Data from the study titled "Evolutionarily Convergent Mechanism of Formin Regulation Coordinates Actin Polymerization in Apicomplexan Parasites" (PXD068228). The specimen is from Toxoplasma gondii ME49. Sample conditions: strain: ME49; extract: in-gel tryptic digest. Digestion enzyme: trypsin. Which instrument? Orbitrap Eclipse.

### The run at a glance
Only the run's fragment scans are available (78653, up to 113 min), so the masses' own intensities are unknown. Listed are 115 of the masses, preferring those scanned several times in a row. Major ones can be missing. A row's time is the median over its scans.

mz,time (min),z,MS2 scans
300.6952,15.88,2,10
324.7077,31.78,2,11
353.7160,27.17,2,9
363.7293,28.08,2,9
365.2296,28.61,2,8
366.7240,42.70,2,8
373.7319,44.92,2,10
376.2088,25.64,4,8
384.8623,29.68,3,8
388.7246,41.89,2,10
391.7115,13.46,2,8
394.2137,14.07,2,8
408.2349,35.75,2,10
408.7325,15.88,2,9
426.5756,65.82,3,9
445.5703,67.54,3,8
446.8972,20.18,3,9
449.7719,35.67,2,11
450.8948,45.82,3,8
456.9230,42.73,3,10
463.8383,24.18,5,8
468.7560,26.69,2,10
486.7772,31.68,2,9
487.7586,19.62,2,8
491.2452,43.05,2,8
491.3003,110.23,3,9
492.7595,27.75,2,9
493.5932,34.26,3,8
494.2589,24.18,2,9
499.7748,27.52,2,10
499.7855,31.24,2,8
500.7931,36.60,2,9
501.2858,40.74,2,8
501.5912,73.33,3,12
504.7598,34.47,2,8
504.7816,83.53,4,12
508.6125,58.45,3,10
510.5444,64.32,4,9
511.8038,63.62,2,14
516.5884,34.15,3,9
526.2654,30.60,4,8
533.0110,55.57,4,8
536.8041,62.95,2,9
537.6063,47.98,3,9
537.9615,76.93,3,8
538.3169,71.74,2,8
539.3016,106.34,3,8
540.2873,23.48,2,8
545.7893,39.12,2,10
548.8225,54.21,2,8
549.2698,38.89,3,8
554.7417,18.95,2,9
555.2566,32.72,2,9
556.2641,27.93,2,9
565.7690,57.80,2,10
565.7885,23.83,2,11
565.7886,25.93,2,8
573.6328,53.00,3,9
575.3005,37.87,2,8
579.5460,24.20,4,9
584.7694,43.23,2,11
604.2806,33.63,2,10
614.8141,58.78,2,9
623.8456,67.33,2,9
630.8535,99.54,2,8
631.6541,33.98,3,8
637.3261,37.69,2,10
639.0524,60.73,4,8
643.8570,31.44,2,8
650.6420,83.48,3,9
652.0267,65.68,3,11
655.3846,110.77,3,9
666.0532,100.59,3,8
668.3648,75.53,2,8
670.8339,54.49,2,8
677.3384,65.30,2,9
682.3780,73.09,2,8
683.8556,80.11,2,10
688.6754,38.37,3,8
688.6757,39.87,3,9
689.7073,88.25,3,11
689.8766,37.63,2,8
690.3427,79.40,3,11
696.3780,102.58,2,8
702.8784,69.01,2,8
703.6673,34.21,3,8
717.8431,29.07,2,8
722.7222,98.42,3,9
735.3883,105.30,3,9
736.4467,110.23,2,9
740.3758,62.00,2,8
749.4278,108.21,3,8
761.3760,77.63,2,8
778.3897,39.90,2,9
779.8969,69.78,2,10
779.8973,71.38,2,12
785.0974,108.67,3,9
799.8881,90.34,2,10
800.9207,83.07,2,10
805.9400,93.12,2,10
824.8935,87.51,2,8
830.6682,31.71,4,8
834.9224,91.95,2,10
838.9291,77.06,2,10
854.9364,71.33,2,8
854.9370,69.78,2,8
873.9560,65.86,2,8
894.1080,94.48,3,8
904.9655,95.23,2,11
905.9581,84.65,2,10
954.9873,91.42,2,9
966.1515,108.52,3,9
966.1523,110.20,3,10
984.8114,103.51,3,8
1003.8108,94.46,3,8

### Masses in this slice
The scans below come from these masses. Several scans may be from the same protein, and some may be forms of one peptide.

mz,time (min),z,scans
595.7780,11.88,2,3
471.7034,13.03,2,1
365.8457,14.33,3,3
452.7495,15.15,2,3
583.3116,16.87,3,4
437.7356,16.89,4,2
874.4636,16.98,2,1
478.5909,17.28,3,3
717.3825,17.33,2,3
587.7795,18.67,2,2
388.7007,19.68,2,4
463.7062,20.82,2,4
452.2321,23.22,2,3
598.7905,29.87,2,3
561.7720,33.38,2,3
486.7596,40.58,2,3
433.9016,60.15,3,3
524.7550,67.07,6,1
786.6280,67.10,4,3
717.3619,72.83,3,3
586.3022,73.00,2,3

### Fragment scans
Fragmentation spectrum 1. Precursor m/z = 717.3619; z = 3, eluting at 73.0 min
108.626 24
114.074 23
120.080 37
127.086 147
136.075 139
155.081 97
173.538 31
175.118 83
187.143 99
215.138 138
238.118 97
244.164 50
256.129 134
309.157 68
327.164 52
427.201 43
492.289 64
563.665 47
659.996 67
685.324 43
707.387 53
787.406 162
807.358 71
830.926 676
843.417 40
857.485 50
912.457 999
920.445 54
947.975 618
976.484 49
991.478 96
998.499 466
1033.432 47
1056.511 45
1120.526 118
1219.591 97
Fragment ions:
175.118 → y1
857.485 → y7
707.387 → y12^2
787.406 → y13^2
830.926 → y14^2
912.457 → y15^2
947.975 → y16^2
998.499 → y17^2
155.081 → b2
256.129 → b3
327.164 → b4
238.118 → b3-H2O
309.157 → b4-H2O
127.086 → a2
136.075 → immonium Y
Top candidate: GPTAYSC[Carbamidomethyl]TALRDNVNEILR
Estimated probability: 0.90
Source protein: Microtubule associated protein SPM2 (SPM2, S8GR18)

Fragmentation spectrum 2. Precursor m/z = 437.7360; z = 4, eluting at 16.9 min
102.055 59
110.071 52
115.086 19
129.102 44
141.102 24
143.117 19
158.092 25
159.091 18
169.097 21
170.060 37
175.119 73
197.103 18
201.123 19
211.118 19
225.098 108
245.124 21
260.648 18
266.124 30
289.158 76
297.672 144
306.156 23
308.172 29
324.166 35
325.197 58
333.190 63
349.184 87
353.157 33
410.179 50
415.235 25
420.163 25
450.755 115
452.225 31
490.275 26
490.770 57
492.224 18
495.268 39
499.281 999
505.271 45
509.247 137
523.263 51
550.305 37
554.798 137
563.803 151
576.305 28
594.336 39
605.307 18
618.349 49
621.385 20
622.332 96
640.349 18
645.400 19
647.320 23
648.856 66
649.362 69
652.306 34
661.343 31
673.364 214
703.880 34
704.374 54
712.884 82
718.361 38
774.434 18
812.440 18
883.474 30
Fragment ions:
175.119 → y1
349.184 → y3
505.271 → y5
576.305 → y6
673.364 → y7
415.235 → y8^2
450.755 → y9^2
499.281 → y10^2
333.190 → y10^3
563.803 → y11^2
648.856 → y13^2
712.884 → y14^2
324.166 → b3
452.225 → b4
509.247 → b5
622.332 → b6
158.092 → y1-NH3
245.124 → y2-NH3
812.440 → y8-NH3
883.474 → y9-NH3
490.275 → y10-H2O^2
490.770 → y10-NH3^2
554.798 → y11-H2O^2
703.880 → y14-H2O^2
704.374 → y14-NH3^2
169.097 → b2-H2O
306.156 → b3-H2O
492.224 → b5-NH3
605.307 → b6-NH3
594.336 → a6
197.103 → int SH-CO
225.098 → int SH
266.124 → int HQ
325.197 → int PAR
353.157 → int SHQ
410.179 → int SHQG
102.055 → immonium E
110.071 → immonium H
649.362 → y13^2 13C
Top candidate: VSHQGIEPARPAGVSSR
Estimated probability: 0.99
Source protein: Microtubule associated protein SPM2 (SPM2, S8GR18)

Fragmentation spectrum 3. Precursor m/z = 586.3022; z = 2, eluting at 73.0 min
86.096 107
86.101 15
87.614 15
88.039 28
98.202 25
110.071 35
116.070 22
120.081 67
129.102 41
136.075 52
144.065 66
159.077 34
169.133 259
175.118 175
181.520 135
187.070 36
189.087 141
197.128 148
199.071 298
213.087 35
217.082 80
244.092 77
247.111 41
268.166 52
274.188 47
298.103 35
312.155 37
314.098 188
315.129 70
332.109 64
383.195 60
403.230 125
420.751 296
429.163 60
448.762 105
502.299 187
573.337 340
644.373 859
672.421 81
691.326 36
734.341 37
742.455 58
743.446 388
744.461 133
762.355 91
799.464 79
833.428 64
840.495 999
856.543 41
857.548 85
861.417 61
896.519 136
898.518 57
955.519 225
Fragment ions:
175.118 → y1
403.230 → y3
502.299 → y4
573.337 → y5
644.373 → y6
743.446 → y7
840.495 → y8
420.751 → y8^2
955.519 → y9
217.082 → b2
332.109 → b3
429.163 → b4
199.071 → b2-H2O
314.098 → b3-H2O
88.039 → a1
189.087 → a2
169.133 → int PV-CO
197.128 → int PV
213.087 → int DP
268.166 → int PVA
312.155 → int DPV
383.195 → int DPVA
86.096 → immonium L/I
Top candidate: DTDPVAAVLDR
Estimated probability: 0.99
Source protein: Microtubule associated protein SPM2 (SPM2, S8GR18)
Looks chimeric with: RGSNEFAVPPVSVLER/3 at m/z 586.32, with b7 762.355, y7 799.464, b8 861.417, y8 896.519

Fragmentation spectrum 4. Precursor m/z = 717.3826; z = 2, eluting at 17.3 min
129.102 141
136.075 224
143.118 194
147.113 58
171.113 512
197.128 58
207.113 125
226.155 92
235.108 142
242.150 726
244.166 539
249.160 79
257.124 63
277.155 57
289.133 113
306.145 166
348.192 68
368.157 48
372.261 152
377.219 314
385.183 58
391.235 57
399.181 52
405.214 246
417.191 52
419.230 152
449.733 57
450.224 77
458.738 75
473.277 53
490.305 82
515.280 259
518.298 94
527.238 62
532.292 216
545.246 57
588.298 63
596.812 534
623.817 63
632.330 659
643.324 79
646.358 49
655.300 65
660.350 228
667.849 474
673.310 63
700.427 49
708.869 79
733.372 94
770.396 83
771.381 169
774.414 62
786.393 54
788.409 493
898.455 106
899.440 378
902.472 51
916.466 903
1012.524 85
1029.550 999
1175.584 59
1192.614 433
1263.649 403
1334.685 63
Fragment ions:
147.113 → y1
244.166 → y2
372.261 → y3
532.292 → y4
660.350 → y5
788.409 → y6
916.466 → y7
458.738 → y7^2
1029.550 → y8
515.280 → y8^2
1192.614 → y9
596.812 → y9^2
1263.649 → y10
632.330 → y10^2
1334.685 → y11
667.849 → y11^2
171.113 → b2
242.150 → b3
405.214 → b4
518.298 → b5
646.358 → b6
774.414 → b7
902.472 → b8
129.102 → y1-H2O
226.155 → y2-H2O
643.324 → y5-NH3
771.381 → y6-NH3
899.440 → y7-NH3
450.224 → y7-NH3^2
1012.524 → y8-NH3
1175.584 → y9-NH3
588.298 → y9-NH3^2
623.817 → y10-NH3^2
143.118 → a2
377.219 → a4
490.305 → a5
708.869 → precursor-NH3^2
207.113 → int AY-CO
235.108 → int AY
249.160 → int YL-CO
257.124 → int QQ
277.155 → int YL
289.133 → int C[Carbamidomethyl]K
306.145 → int AAY
348.192 → int AYL
385.183 → int QQQ
417.191 → int QC[Carbamidomethyl]K
419.230 → int AAYL
136.075 → immonium Y
Top candidate: VAAYLQQQC[Carbamidomethyl]KPK
Estimated probability: 0.99
Source protein: Microtubule associated protein SPM2 (SPM2, S8GR18)

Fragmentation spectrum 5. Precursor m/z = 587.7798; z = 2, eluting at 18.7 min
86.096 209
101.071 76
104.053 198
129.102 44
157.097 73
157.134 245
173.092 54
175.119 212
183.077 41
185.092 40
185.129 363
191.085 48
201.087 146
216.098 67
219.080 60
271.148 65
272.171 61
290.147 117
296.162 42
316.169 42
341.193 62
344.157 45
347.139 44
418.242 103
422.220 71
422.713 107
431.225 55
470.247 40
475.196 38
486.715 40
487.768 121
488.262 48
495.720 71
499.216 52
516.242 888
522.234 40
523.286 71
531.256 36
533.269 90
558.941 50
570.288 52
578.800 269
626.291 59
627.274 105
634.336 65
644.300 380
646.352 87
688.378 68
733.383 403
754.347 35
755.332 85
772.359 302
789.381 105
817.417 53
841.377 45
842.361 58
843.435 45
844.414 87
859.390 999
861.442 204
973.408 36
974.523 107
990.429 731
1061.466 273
Fragment ions:
175.119 → y1
290.147 → y2
516.242 → y4
644.300 → y5
772.359 → y6
859.390 → y7
990.429 → y8
495.720 → y8^2
1061.466 → y9
185.129 → b2
316.169 → b3
531.256 → b5
499.216 → y4-NH3
626.291 → y5-H2O
627.274 → y5-NH3
754.347 → y6-H2O
755.332 → y6-NH3
841.377 → y7-H2O
842.361 → y7-NH3
973.408 → y8-NH3
486.715 → y8-H2O^2
522.234 → y9-H2O^2
157.134 → a2
191.085 → int MS-CO
216.098 → int SQ
219.080 → int MS
344.157 → int SQQ
347.139 → int MSQ
475.196 → int MSQQ
86.096 → immonium L/I
101.071 → immonium Q
104.053 → immonium M
Top candidate: LAMSQQPEDR
Estimated probability: 0.99
Source protein: Microtubule associated protein SPM2 (SPM2, S8GR18)

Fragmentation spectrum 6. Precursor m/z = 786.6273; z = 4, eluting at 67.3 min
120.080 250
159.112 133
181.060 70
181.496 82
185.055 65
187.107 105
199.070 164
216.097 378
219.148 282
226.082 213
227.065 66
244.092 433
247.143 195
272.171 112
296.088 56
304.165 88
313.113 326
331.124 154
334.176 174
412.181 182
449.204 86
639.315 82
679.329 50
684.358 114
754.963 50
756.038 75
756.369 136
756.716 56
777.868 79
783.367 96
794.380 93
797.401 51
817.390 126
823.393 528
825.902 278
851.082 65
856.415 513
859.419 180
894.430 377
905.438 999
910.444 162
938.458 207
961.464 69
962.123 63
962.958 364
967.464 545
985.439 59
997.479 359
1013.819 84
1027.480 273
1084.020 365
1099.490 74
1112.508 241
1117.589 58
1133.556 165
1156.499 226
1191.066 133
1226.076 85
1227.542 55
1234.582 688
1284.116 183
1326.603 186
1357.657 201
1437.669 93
Fragment ions:
272.171 → y2
684.358 → y5
910.444 → y7
997.479 → y8
1112.508 → y9
1227.542 → y10
1437.669 → y12
825.902 → y14^2
894.430 → y15^2
962.958 → y16^2
1027.480 → y17^2
1084.020 → y18^2
1133.556 → y19^2
756.038 → y19^3
1191.066 → y20^2
794.380 → y20^3
1234.582 → y21^2
823.393 → y21^3
1284.116 → y22^2
856.415 → y22^3
1357.657 → y23^2
905.438 → y23^3
938.458 → y24^3
967.464 → y25^3
244.092 → b2
331.124 → b3
817.390 → y14-NH3^2
1226.076 → y21-NH3^2
226.082 → b2-H2O
227.065 → b2-NH3
313.113 → b3-H2O
412.181 → b4-H2O
216.097 → a2
159.112 → int SV-CO
187.107 → int SV
219.148 → int VF-CO
247.143 → int VF
334.176 → int SVF
449.204 → int FVSD
120.080 → immonium F
756.369 → y19^3 13C
Top candidate: NESVFVSDVLEHHGRPIDDSPEFQHPR
Estimated probability: 0.99
Source protein: Microtubule associated protein SPM2 (SPM2, S8GR18)

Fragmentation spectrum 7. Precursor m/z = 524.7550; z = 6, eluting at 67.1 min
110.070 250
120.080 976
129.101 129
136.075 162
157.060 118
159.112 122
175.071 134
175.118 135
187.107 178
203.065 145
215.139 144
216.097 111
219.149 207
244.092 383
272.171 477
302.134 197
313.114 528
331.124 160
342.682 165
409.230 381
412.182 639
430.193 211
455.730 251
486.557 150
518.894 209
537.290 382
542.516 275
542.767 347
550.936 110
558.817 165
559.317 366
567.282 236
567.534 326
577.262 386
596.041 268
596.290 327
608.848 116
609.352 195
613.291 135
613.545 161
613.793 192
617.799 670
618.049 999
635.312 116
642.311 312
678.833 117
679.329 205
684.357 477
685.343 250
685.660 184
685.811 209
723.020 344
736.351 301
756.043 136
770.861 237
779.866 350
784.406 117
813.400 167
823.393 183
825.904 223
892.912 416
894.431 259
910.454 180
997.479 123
The same neutral mass as scan 6, at another charge and at about the same time. The peaks in common include that scan's y2, y5, y7, y8, y14^2, y15^2, y19^3 and y21^3.
Fragment ions:
175.118 → y1
272.171 → y2
409.230 → y3
537.290 → y4
684.357 → y5
342.682 → y5^2
813.400 → y6
910.454 → y7
455.730 → y7^2
997.479 → y8
825.904 → y14^2
550.936 → y14^3
894.431 → y15^2
642.311 → y16^3
723.020 → y18^3
756.043 → y19^3
823.393 → y21^3
244.092 → b2
331.124 → b3
430.193 → b4
577.262 → b5
313.114 → b3-H2O
412.182 → b4-H2O
216.097 → a2
159.112 → int SV-CO
175.071 → int SD-CO
187.107 → int SV
203.065 → int SD
302.134 → int VSD
110.070 → immonium H
120.080 → immonium F
Top candidate: NESVFVSDVLEHHGRPIDDSPEFQHPR
Estimated probability: 0.99
Source protein: Microtubule associated protein SPM2 (SPM2, S8GR18)

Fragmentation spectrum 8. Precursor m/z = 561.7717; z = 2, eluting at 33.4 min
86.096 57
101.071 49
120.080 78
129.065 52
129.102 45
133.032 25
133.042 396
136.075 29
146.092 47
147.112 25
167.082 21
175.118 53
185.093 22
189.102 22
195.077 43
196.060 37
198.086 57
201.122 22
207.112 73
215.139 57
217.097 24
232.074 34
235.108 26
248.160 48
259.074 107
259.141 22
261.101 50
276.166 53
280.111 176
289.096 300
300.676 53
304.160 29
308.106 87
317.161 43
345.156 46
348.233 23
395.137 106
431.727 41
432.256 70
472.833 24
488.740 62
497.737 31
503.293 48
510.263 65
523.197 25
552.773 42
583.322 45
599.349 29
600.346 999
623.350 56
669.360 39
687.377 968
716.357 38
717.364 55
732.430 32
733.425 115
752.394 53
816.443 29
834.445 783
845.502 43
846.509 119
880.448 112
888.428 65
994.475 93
Fragment ions:
175.118 → y1
276.166 → y2
432.256 → y4
503.293 → y5
600.346 → y6
300.676 → y6^2
687.377 → y7
834.445 → y8
994.475 → y9
497.737 → y9^2
129.065 → b2
289.096 → b3
523.197 → b5
259.141 → y2-NH3
583.322 → y6-NH3
669.360 → y7-H2O
488.740 → y9-H2O^2
101.071 → a2
261.101 → a3
167.082 → int SP-H2O
185.093 → int SP
201.122 → int VT
207.112 → int FS-CO
217.097 → int FS-H2O
232.074 → int AC[Carbamidomethyl]
235.108 → int FS
280.111 → int C[Carbamidomethyl]F-CO
308.106 → int C[Carbamidomethyl]F
395.137 → int C[Carbamidomethyl]FS
120.080 → immonium F
133.042 → immonium C(cam)
Top candidate: GAC[Carbamidomethyl]FSPAGVTR
Estimated probability: 0.99
Source protein: Microtubule associated protein SPM2 (SPM2, S8GR18)

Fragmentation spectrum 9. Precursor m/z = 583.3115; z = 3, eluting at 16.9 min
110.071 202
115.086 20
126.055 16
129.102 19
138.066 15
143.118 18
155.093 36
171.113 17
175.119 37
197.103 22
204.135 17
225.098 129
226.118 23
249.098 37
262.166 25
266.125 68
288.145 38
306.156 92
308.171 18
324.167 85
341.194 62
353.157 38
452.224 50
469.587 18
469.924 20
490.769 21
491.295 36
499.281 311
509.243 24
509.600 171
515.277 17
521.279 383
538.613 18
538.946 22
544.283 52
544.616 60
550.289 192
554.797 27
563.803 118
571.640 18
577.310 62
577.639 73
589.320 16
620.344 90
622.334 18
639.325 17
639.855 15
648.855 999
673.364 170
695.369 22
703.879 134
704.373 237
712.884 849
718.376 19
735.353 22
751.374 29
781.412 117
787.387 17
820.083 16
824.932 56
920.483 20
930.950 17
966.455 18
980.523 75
Same neutral mass as scan 2, in a different charge state and at about the same time. Shared peaks include that scan's b5, b6, y1, y7, y10^2, y11^2, y13^2 and y14^2.
Fragment ions:
175.119 → y1
673.364 → y7
499.281 → y10^2
563.803 → y11^2
620.344 → y12^2
648.855 → y13^2
712.884 → y14^2
781.412 → y15^2
521.279 → y15^3
824.932 → y16^2
550.289 → y16^3
324.167 → b3
452.224 → b4
509.243 → b5
622.334 → b6
751.374 → b7
980.523 → y10-NH3
490.769 → y10-NH3^2
554.797 → y11-H2O^2
639.855 → y13-H2O^2
703.879 → y14-H2O^2
704.373 → y14-NH3^2
306.156 → b3-H2O
577.310 → precursor-H2O^3
577.639 → precursor-NH3^3
143.118 → int GI-CO
171.113 → int GI
197.103 → int SH-CO
225.098 → int SH
226.118 → int PAG
266.125 → int HQ
353.157 → int SHQ
110.071 → immonium H
Top candidate: VSHQGIEPARPAGVSSR
Estimated probability: 0.99
Source protein: Microtubule associated protein SPM2 (SPM2, S8GR18)

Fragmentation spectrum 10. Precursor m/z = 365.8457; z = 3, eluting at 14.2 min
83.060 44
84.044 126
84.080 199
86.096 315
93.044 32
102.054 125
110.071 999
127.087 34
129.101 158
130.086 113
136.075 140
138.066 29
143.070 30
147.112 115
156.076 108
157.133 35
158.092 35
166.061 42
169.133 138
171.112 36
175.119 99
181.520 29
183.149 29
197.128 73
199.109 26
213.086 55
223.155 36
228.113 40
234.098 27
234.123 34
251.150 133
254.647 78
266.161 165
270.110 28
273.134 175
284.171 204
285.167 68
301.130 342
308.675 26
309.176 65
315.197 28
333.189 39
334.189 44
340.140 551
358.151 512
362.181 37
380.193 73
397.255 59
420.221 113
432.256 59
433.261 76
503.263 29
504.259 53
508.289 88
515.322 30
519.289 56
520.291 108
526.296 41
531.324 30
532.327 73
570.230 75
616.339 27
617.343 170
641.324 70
Fragment ions:
147.112 → y1
284.171 → y2
397.255 → y3
526.296 → y4
641.324 → y5
301.130 → b2
358.151 → b3
570.230 → b5
129.101 → y1-H2O
130.086 → y1-NH3
266.161 → y2-H2O
508.289 → y4-H2O
254.647 → y4-H2O^2
340.140 → b3-H2O
273.134 → a2
213.086 → int PD
223.155 → int LH-CO
251.150 → int LH
270.110 → int GPD
362.181 → int ELH-H2O
380.193 → int ELH
84.044 → immonium E-H2O
84.080 → immonium K-NH3
86.096 → immonium L/I
102.054 → immonium E
110.071 → immonium H
136.075 → immonium Y
Top candidate: HYGPDELHK
Estimated probability: 0.99
Source protein: Microtubule associated protein SPM2 (SPM2, S8GR18)

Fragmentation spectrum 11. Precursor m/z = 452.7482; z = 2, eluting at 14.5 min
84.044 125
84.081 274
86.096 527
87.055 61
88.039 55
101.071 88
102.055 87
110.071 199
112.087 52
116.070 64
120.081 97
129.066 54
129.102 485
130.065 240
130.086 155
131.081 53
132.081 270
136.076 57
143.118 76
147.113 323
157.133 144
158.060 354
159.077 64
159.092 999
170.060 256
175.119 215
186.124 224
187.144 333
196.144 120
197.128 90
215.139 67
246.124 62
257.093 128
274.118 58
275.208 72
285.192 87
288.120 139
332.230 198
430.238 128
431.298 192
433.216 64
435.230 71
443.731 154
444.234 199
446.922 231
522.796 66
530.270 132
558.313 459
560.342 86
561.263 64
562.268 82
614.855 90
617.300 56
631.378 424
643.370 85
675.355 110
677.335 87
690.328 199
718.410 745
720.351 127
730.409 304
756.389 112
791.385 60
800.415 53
Fragment ions:
147.113 → y1
275.208 → y2
332.230 → y3
431.298 → y4
560.342 → y5
631.378 → y6
718.410 → y7
274.118 → b2
129.102 → y1-H2O
130.086 → y1-NH3
246.124 → a2
444.234 → precursor-NH3^2
285.192 → int VGK
288.120 → int SAE
84.044 → immonium E-H2O
84.081 → immonium K-NH3
102.055 → immonium E
159.092 → immonium W
Top candidate: WSAEVGKK
Estimated probability: 0.99
Source protein: Microtubule associated protein SPM2 (SPM2, S8GR18)

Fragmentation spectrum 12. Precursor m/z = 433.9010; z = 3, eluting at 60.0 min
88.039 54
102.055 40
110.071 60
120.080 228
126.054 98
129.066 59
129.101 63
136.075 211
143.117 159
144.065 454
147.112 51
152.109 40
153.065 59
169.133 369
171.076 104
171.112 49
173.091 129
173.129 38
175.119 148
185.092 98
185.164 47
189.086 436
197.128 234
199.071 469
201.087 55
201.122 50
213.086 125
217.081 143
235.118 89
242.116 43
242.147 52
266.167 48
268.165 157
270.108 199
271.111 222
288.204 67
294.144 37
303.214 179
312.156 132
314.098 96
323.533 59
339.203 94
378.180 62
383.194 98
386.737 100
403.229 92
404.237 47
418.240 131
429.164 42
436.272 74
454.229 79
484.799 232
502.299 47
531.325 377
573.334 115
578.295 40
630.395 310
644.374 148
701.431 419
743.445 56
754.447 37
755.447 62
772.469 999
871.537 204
Against scan 3, the neutral mass is about 128.09 Da heavier. Recurring here: that scan's b2 and b4. Shifted by that mass: scan 3's y1 to 303.214 (y2 here), y3 to 531.325 (y4 here), y4 to 630.395 (y5 here), y5 to 701.431 (y6 here), y6 to 772.469 (y7 here).
Fragment ions:
147.112 → y1
303.214 → y2
152.109 → y2^2
418.240 → y3
531.325 → y4
266.167 → y4^2
630.395 → y5
701.431 → y6
772.469 → y7
386.737 → y7^2
871.537 → y8
436.272 → y8^2
484.799 → y9^2
323.533 → y9^3
217.081 → b2
429.164 → b4
129.101 → y1-H2O
755.447 → y7-NH3
199.071 → b2-H2O
314.098 → b3-H2O
88.039 → a1
189.086 → a2
143.117 → int VA-CO
169.133 → int PV-CO
171.112 → int VA
185.092 → int DP-CO
197.128 → int PV
213.086 → int DP
268.165 → int PVA
312.156 → int DPV
339.203 → int PVAA
383.194 → int DPVA
Top candidate: DTDPVAAVLDRK
Estimated probability: 0.99
Source protein: Microtubule associated protein SPM2 (SPM2, S8GR18)

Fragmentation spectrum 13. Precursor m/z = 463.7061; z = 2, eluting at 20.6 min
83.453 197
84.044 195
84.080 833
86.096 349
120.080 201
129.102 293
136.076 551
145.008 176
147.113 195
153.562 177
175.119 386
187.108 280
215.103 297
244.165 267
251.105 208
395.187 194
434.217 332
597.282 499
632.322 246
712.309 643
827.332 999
Fragment ions:
175.119 → y1
434.217 → y4
597.282 → y5
712.309 → y6
827.332 → y7
215.103 → b2
187.108 → a2
136.076 → immonium Y
Top candidate: VDDYAGMR
Estimated probability: 0.99
Source protein: Microtubule associated protein SPM2 (SPM2, S8GR18)

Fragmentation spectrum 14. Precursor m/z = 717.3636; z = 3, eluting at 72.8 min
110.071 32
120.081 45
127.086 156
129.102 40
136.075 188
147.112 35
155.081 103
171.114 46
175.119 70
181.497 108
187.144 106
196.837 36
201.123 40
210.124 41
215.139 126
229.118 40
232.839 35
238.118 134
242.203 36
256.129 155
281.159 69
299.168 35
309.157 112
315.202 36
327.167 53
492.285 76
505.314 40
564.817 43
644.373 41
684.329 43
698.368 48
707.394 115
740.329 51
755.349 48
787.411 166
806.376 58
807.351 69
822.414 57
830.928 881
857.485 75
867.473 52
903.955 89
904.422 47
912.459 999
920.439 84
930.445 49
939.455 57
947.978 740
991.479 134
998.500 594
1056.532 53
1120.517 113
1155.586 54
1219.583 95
The same precursor as scan 1 and at about the same time. Shared peaks include that scan's y1, y7, y12^2, y13^2, y14^2, y15^2, y16^2 and y17^2.
Fragment ions:
175.119 → y1
644.373 → y5
857.485 → y7
707.394 → y12^2
787.411 → y13^2
830.928 → y14^2
912.459 → y15^2
947.978 → y16^2
998.500 → y17^2
155.081 → b2
256.129 → b3
327.167 → b4
822.414 → y14-NH3^2
939.455 → y16-NH3^2
238.118 → b3-H2O
309.157 → b4-H2O
127.086 → a2
136.075 → immonium Y
Top candidate: GPTAYSC[Carbamidomethyl]TALRDNVNEILR
Estimated probability: 0.99
Source protein: Microtubule associated protein SPM2 (SPM2, S8GR18)
Looks chimeric with: TLVEALDTM[Oxidation]EAPK/2 at m/z 717.36, with y1 147.112, b2 215.139, y3 315.202, y7 807.351, y8 920.439, y9 991.479, y10 1120.517, y11 1219.583

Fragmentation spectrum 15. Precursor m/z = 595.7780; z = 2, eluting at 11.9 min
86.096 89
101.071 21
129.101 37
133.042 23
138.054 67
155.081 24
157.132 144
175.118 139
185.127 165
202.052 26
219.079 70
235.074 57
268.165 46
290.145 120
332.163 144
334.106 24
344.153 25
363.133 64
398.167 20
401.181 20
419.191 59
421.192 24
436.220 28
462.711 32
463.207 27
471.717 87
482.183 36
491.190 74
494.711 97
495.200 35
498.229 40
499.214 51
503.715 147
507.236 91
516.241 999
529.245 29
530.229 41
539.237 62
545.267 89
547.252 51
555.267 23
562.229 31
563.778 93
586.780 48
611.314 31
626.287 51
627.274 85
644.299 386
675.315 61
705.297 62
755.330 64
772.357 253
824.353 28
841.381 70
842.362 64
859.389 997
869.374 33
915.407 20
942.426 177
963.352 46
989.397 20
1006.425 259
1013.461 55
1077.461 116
Compared with scan 5, the neutral mass is about 16.00 Da heavier. The peaks in common include scan 5's b2, y1, y2, y4, y5 and y7. Shifted by that mass, divided by the ion's charge: that scan's b3 to 332.163, b5 to 547.252, y8 to 1006.425, y8^2 to 503.715, y9 to 1077.461.
Fragment ions:
175.118 → y1
290.145 → y2
516.241 → y4
644.299 → y5
859.389 → y7
1006.425 → y8
503.715 → y8^2
1077.461 → y9
539.237 → y9^2
185.127 → b2
332.163 → b3
419.191 → b4
547.252 → b5
675.315 → b6
772.357 → b7
498.229 → y4-H2O
499.214 → y4-NH3
626.287 → y5-H2O
627.274 → y5-NH3
841.381 → y7-H2O
842.362 → y7-NH3
421.192 → y7-H2O^2
942.426 → y8-CH4SO
989.397 → y8-NH3
471.717 → y8-CH4SO^2
494.711 → y8-H2O^2
495.200 → y8-NH3^2
1013.461 → y9-CH4SO
507.236 → y9-CH4SO^2
268.165 → b3-CH4SO
401.181 → b4-H2O
529.245 → b5-H2O
530.229 → b5-NH3
611.314 → b6-CH4SO
755.330 → b7-NH3
157.132 → a2
563.778 → precursor-CH4SO^2
219.079 → int AM[Oxidation]
235.074 → int M[Oxidation]S
344.153 → int SQQ
363.133 → int M[Oxidation]SQ
491.190 → int M[Oxidation]SQQ
86.096 → immonium L/I
101.071 → immonium Q
Top candidate: LAM[Oxidation]SQQPEDR
Estimated probability: 0.99
Source protein: Microtubule associated protein SPM2 (SPM2, S8GR18)

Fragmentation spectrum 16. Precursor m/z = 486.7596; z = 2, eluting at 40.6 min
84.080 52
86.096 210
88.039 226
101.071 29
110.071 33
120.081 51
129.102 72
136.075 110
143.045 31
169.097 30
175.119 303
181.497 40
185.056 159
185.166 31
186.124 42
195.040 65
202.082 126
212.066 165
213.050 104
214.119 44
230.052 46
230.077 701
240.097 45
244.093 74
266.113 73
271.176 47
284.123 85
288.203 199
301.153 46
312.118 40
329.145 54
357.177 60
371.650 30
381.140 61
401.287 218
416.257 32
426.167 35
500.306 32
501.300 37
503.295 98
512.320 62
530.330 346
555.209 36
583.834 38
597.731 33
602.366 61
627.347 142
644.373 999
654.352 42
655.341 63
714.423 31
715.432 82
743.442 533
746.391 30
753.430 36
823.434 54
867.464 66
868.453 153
Fragment ions:
175.119 → y1
288.203 → y2
401.287 → y3
530.330 → y4
644.373 → y5
743.442 → y6
230.077 → b2
329.145 → b3
271.176 → y2-NH3
512.320 → y4-H2O
627.347 → y5-NH3
212.066 → b2-H2O
213.050 → b2-NH3
312.118 → b3-NH3
555.209 → b5-NH3
88.039 → a1
202.082 → a2
301.153 → a3
186.124 → int NV-CO
214.119 → int NV
244.093 → int NE
357.177 → int NEI
86.096 → immonium L/I
Top candidate: DNVNEILR
Estimated probability: 0.99
Source protein: Microtubule associated protein SPM2 (SPM2, S8GR18)

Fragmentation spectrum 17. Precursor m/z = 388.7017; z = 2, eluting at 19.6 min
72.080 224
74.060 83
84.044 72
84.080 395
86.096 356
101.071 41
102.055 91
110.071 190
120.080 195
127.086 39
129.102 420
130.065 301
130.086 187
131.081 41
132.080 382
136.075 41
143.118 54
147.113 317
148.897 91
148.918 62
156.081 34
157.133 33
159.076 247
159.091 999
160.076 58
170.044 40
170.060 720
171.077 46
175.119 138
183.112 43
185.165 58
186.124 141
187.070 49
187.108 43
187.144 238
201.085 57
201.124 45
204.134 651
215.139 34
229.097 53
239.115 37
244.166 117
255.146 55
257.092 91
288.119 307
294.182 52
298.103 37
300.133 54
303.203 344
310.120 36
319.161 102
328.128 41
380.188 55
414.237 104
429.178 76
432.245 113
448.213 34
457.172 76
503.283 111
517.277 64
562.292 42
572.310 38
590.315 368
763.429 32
Compared with scan 11, this peptide measures about 128.09 Da lighter. Shared peaks include scan 11's y1. Moved by the same mass: scan 11's y3 to 204.134 (y2 here), y4 to 303.203 (y3 here), y5 to 432.245 (y4 here), y6 to 503.283 (y5 here), y7 to 590.315 (y6 here).
Fragment ions:
147.113 → y1
204.134 → y2
303.203 → y3
432.245 → y4
503.283 → y5
590.315 → y6
129.102 → y1-H2O
130.086 → y1-NH3
186.124 → y2-H2O
187.108 → y2-NH3
414.237 → y4-H2O
572.310 → y6-H2O
380.188 → precursor-NH3^2
288.119 → int SAE
72.080 → immonium V
84.044 → immonium E-H2O
84.080 → immonium K-NH3
102.055 → immonium E
159.091 → immonium W
Top candidate: WSAEVGK
Estimated probability: 0.99
Source protein: Microtubule associated protein SPM2 (SPM2, S8GR18)

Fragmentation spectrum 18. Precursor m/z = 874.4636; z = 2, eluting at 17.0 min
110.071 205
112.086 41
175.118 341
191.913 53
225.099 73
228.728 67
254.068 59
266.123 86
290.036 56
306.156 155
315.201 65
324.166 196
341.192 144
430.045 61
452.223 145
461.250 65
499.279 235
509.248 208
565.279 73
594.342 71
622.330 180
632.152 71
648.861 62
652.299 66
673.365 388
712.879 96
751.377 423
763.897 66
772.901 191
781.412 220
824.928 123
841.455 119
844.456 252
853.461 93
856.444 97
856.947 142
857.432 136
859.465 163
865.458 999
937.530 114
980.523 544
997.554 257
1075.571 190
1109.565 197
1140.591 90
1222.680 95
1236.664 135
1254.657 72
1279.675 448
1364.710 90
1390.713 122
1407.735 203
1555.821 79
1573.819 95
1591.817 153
The same neutral mass as scan 9, at another charge and at about the same time. Recurring here: scan 9's b7, y1, y7, y10^2, y13^2, y14^2, y15^2 and y16^2.
Fragment ions:
175.118 → y1
673.365 → y7
997.554 → y10
499.279 → y10^2
648.861 → y13^2
712.879 → y14^2
781.412 → y15^2
824.928 → y16^2
324.166 → b3
452.223 → b4
509.248 → b5
622.330 → b6
751.377 → b7
1075.571 → b10
1573.819 → b16
980.523 → y10-NH3
1109.565 → y11-NH3
1279.675 → y13-NH3
1407.735 → y14-NH3
772.901 → y15-NH3^2
306.156 → b3-H2O
1555.821 → b16-H2O
865.458 → precursor-H2O^2
225.099 → int SH
266.123 → int HQ
110.071 → immonium H
112.086 → immonium R-NH3
Top candidate: VSHQGIEPARPAGVSSR
Estimated probability: 0.99
Source protein: Microtubule associated protein SPM2 (SPM2, S8GR18)

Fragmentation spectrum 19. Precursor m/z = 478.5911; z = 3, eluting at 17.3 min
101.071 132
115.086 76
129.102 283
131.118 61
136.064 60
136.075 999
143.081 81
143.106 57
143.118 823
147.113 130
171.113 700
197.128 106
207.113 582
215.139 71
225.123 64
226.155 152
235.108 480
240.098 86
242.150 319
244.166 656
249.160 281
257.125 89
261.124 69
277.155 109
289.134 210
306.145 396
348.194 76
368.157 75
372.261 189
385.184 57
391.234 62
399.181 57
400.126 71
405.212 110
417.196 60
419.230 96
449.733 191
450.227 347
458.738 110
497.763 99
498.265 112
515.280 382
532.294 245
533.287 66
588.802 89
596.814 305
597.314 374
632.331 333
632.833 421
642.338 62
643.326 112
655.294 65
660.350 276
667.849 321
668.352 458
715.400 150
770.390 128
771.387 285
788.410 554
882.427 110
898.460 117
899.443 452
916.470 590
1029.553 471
The same neutral mass as scan 4, at another charge and at about the same time. Shared peaks include scan 4's y6, y7, y7^2, y8, y8^2, y9^2, y10^2 and y11^2.
Fragment ions:
147.113 → y1
244.166 → y2
372.261 → y3
532.294 → y4
660.350 → y5
788.410 → y6
916.470 → y7
458.738 → y7^2
1029.553 → y8
515.280 → y8^2
596.814 → y9^2
632.331 → y10^2
667.849 → y11^2
171.113 → b2
242.150 → b3
405.212 → b4
129.102 → y1-H2O
226.155 → y2-H2O
643.326 → y5-NH3
771.387 → y6-NH3
899.443 → y7-NH3
450.227 → y7-NH3^2
143.118 → a2
115.086 → int AA-CO
143.081 → int AA
207.113 → int AY-CO
235.108 → int AY
249.160 → int YL-CO
257.125 → int QQ
277.155 → int YL
289.134 → int C[Carbamidomethyl]K
306.145 → int AAY
348.194 → int AYL
385.184 → int QQQ
419.230 → int AAYL
498.265 → int LQQQ
101.071 → immonium Q
136.075 → immonium Y
597.314 → y9^2 13C
632.833 → y10^2 13C
668.352 → y11^2 13C
Top candidate: VAAYLQQQC[Carbamidomethyl]KPK
Estimated probability: 0.99
Source protein: Microtubule associated protein SPM2 (SPM2, S8GR18)

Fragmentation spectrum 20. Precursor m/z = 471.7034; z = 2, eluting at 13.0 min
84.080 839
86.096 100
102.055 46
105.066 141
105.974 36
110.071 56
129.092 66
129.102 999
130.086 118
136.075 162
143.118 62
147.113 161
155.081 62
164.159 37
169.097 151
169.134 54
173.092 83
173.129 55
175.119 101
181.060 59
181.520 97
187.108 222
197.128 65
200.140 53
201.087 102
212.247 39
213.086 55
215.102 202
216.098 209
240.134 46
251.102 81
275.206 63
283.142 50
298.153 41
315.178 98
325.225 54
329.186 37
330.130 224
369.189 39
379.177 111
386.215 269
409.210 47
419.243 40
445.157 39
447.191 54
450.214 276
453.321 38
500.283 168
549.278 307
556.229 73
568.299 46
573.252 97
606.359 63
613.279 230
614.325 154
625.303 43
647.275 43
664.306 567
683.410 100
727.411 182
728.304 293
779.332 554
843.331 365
Compared with scan 13, the neutral mass is about 15.99 Da heavier. The peaks in common include scan 13's b2 and y1. Shifted by that mass: scan 13's y4 to 450.214, y5 to 613.279, y6 to 728.304, y7 to 843.331.
Fragment ions:
175.119 → y1
379.177 → y3
450.214 → y4
613.279 → y5
728.304 → y6
843.331 → y7
215.102 → b2
330.130 → b3
315.178 → y3-CH4SO
386.215 → y4-CH4SO
549.278 → y5-CH4SO
664.306 → y6-CH4SO
779.332 → y7-CH4SO
187.108 → a2
136.075 → immonium Y
Top candidate: VDDYAGM[Oxidation]R
Estimated probability: 0.99
Source protein: Microtubule associated protein SPM2 (SPM2, S8GR18)

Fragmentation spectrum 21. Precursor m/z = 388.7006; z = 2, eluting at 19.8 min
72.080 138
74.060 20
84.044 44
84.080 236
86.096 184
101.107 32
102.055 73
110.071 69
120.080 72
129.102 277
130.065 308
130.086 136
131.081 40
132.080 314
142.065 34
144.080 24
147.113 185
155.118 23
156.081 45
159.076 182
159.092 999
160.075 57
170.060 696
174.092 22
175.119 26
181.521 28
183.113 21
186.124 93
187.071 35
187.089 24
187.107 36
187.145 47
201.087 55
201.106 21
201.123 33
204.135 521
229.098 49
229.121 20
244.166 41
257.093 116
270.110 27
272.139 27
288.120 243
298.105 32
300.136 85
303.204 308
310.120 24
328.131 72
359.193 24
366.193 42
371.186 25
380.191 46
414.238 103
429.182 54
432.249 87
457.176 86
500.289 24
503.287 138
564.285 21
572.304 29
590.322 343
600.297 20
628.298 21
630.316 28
Same precursor as scan 17 and at about the same time. The peaks in common include scan 17's y1, y2, y3, y4, y5 and y6.
Fragment ions:
147.113 → y1
204.135 → y2
303.204 → y3
432.249 → y4
503.287 → y5
590.322 → y6
129.102 → y1-H2O
130.086 → y1-NH3
186.124 → y2-H2O
187.107 → y2-NH3
414.238 → y4-H2O
572.304 → y6-H2O
380.191 → precursor-NH3^2
131.081 → int SA-CO
159.076 → int SA
201.087 → int AE
201.123 → int EV-CO
229.121 → int EV
270.110 → int SAE-H2O
288.120 → int SAE
72.080 → immonium V
84.044 → immonium E-H2O
84.080 → immonium K-NH3
101.107 → immonium K
102.055 → immonium E
159.092 → immonium W
Top candidate: WSAEVGK
Estimated probability: 0.99
Source protein: Microtubule associated protein SPM2 (SPM2, S8GR18)

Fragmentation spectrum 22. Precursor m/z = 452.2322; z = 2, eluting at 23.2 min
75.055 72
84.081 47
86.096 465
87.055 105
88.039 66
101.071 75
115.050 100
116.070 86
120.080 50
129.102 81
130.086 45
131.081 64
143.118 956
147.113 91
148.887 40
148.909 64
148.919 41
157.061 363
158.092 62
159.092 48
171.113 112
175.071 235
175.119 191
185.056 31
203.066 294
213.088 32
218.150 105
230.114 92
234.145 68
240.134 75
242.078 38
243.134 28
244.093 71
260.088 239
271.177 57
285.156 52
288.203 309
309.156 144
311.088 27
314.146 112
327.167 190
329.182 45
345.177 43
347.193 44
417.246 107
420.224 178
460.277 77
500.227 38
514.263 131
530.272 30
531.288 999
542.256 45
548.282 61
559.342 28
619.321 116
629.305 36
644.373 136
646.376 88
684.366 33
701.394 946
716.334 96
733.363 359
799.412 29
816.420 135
Fragment ions:
175.119 → y1
288.203 → y2
417.246 → y3
531.288 → y4
644.373 → y5
701.394 → y6
816.420 → y7
203.066 → b2
260.088 → b3
158.092 → y1-NH3
271.177 → y2-NH3
514.263 → y4-NH3
684.366 → y6-NH3
185.056 → b2-H2O
242.078 → b3-H2O
175.071 → a2
143.118 → int GI-CO
171.113 → int GI
243.134 → int EL
244.093 → int NE
285.156 → int GIN
86.096 → immonium L/I
87.055 → immonium N
88.039 → immonium D
Top candidate: SDGINELR
Estimated probability: 0.99
Source protein: Microtubule associated protein SPM2 (SPM2, S8GR18)

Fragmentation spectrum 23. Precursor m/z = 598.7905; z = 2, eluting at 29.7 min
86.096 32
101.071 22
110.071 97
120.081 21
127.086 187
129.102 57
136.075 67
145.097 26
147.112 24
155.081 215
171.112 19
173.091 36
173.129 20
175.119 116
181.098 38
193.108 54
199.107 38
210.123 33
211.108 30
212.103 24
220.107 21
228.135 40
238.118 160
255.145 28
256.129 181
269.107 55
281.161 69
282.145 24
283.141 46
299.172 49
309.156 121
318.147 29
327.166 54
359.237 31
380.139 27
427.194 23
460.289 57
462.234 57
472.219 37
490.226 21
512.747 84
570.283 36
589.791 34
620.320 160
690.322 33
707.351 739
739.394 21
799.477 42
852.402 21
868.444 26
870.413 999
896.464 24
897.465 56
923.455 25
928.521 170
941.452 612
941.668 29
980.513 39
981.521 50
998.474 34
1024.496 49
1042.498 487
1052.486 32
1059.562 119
Relative to scan 1, this peptide measures about 953.50 Da lighter. The peaks in common include that scan's b2, b3, b4 and y1.
Fragment ions:
175.119 → y1
359.237 → y3
460.289 → y4
620.320 → y5
707.351 → y6
870.413 → y7
941.452 → y8
1042.498 → y9
570.283 → y10^2
155.081 → b2
256.129 → b3
327.166 → b4
490.226 → b5
690.322 → y6-NH3
852.402 → y7-H2O
427.194 → y7-NH3^2
1024.496 → y9-H2O
512.747 → y9-H2O^2
238.118 → b3-H2O
309.156 → b4-H2O
472.219 → b5-H2O
127.086 → a2
228.135 → a3
299.172 → a4
462.234 → a5
589.791 → precursor-H2O^2
145.097 → int TA-CO
171.112 → int PT-CO
173.091 → int TA
181.098 → int PT-H2O
199.107 → int PT
86.096 → immonium L/I
136.075 → immonium Y
Top candidate: GPTAYSC[Carbamidomethyl]TALR
Estimated probability: 0.99
Source protein: Microtubule associated protein SPM2 (SPM2, S8GR18)

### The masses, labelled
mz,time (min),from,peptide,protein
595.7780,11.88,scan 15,LAM[Oxidation]SQQPEDR,SPM2
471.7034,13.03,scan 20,VDDYAGM[Oxidation]R,SPM2
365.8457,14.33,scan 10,HYGPDELHK,SPM2
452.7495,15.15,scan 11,WSAEVGKK,SPM2
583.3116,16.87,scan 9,VSHQGIEPARPAGVSSR,SPM2
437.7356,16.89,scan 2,VSHQGIEPARPAGVSSR,SPM2
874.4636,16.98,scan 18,VSHQGIEPARPAGVSSR,SPM2
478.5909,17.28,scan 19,VAAYLQQQC[Carbamidomethyl]KPK,SPM2
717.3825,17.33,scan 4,VAAYLQQQC[Carbamidomethyl]KPK,SPM2
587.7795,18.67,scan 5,LAMSQQPEDR,SPM2
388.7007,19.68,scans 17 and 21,WSAEVGK,SPM2
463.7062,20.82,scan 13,VDDYAGMR,SPM2
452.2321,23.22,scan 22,SDGINELR,SPM2
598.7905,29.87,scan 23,GPTAYSC[Carbamidomethyl]TALR,SPM2
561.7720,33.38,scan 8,GAC[Carbamidomethyl]FSPAGVTR,SPM2
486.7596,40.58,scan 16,DNVNEILR,SPM2
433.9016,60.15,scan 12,DTDPVAAVLDRK,SPM2
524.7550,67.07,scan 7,NESVFVSDVLEHHGRPIDDSPEFQHPR,SPM2
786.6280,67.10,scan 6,NESVFVSDVLEHHGRPIDDSPEFQHPR,SPM2
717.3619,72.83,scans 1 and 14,GPTAYSC[Carbamidomethyl]TALRDNVNEILR,SPM2
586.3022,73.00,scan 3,DTDPVAAVLDR,SPM2

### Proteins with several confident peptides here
- Scans 1, 2, 3, 4, 5, 6, 7, 8, 9, 10, 11, 12, 13, 14, 15, 16, 17, 18, 19, 20, 21, 22 and 23: 15 peptides of Microtubule associated protein SPM2 (SPM2, S8GR18). These scans cover residues 28-55, 62-71, 77-95, 102-113, 115-130, 136-143, 150-188 and 195-203 of its 357 residues.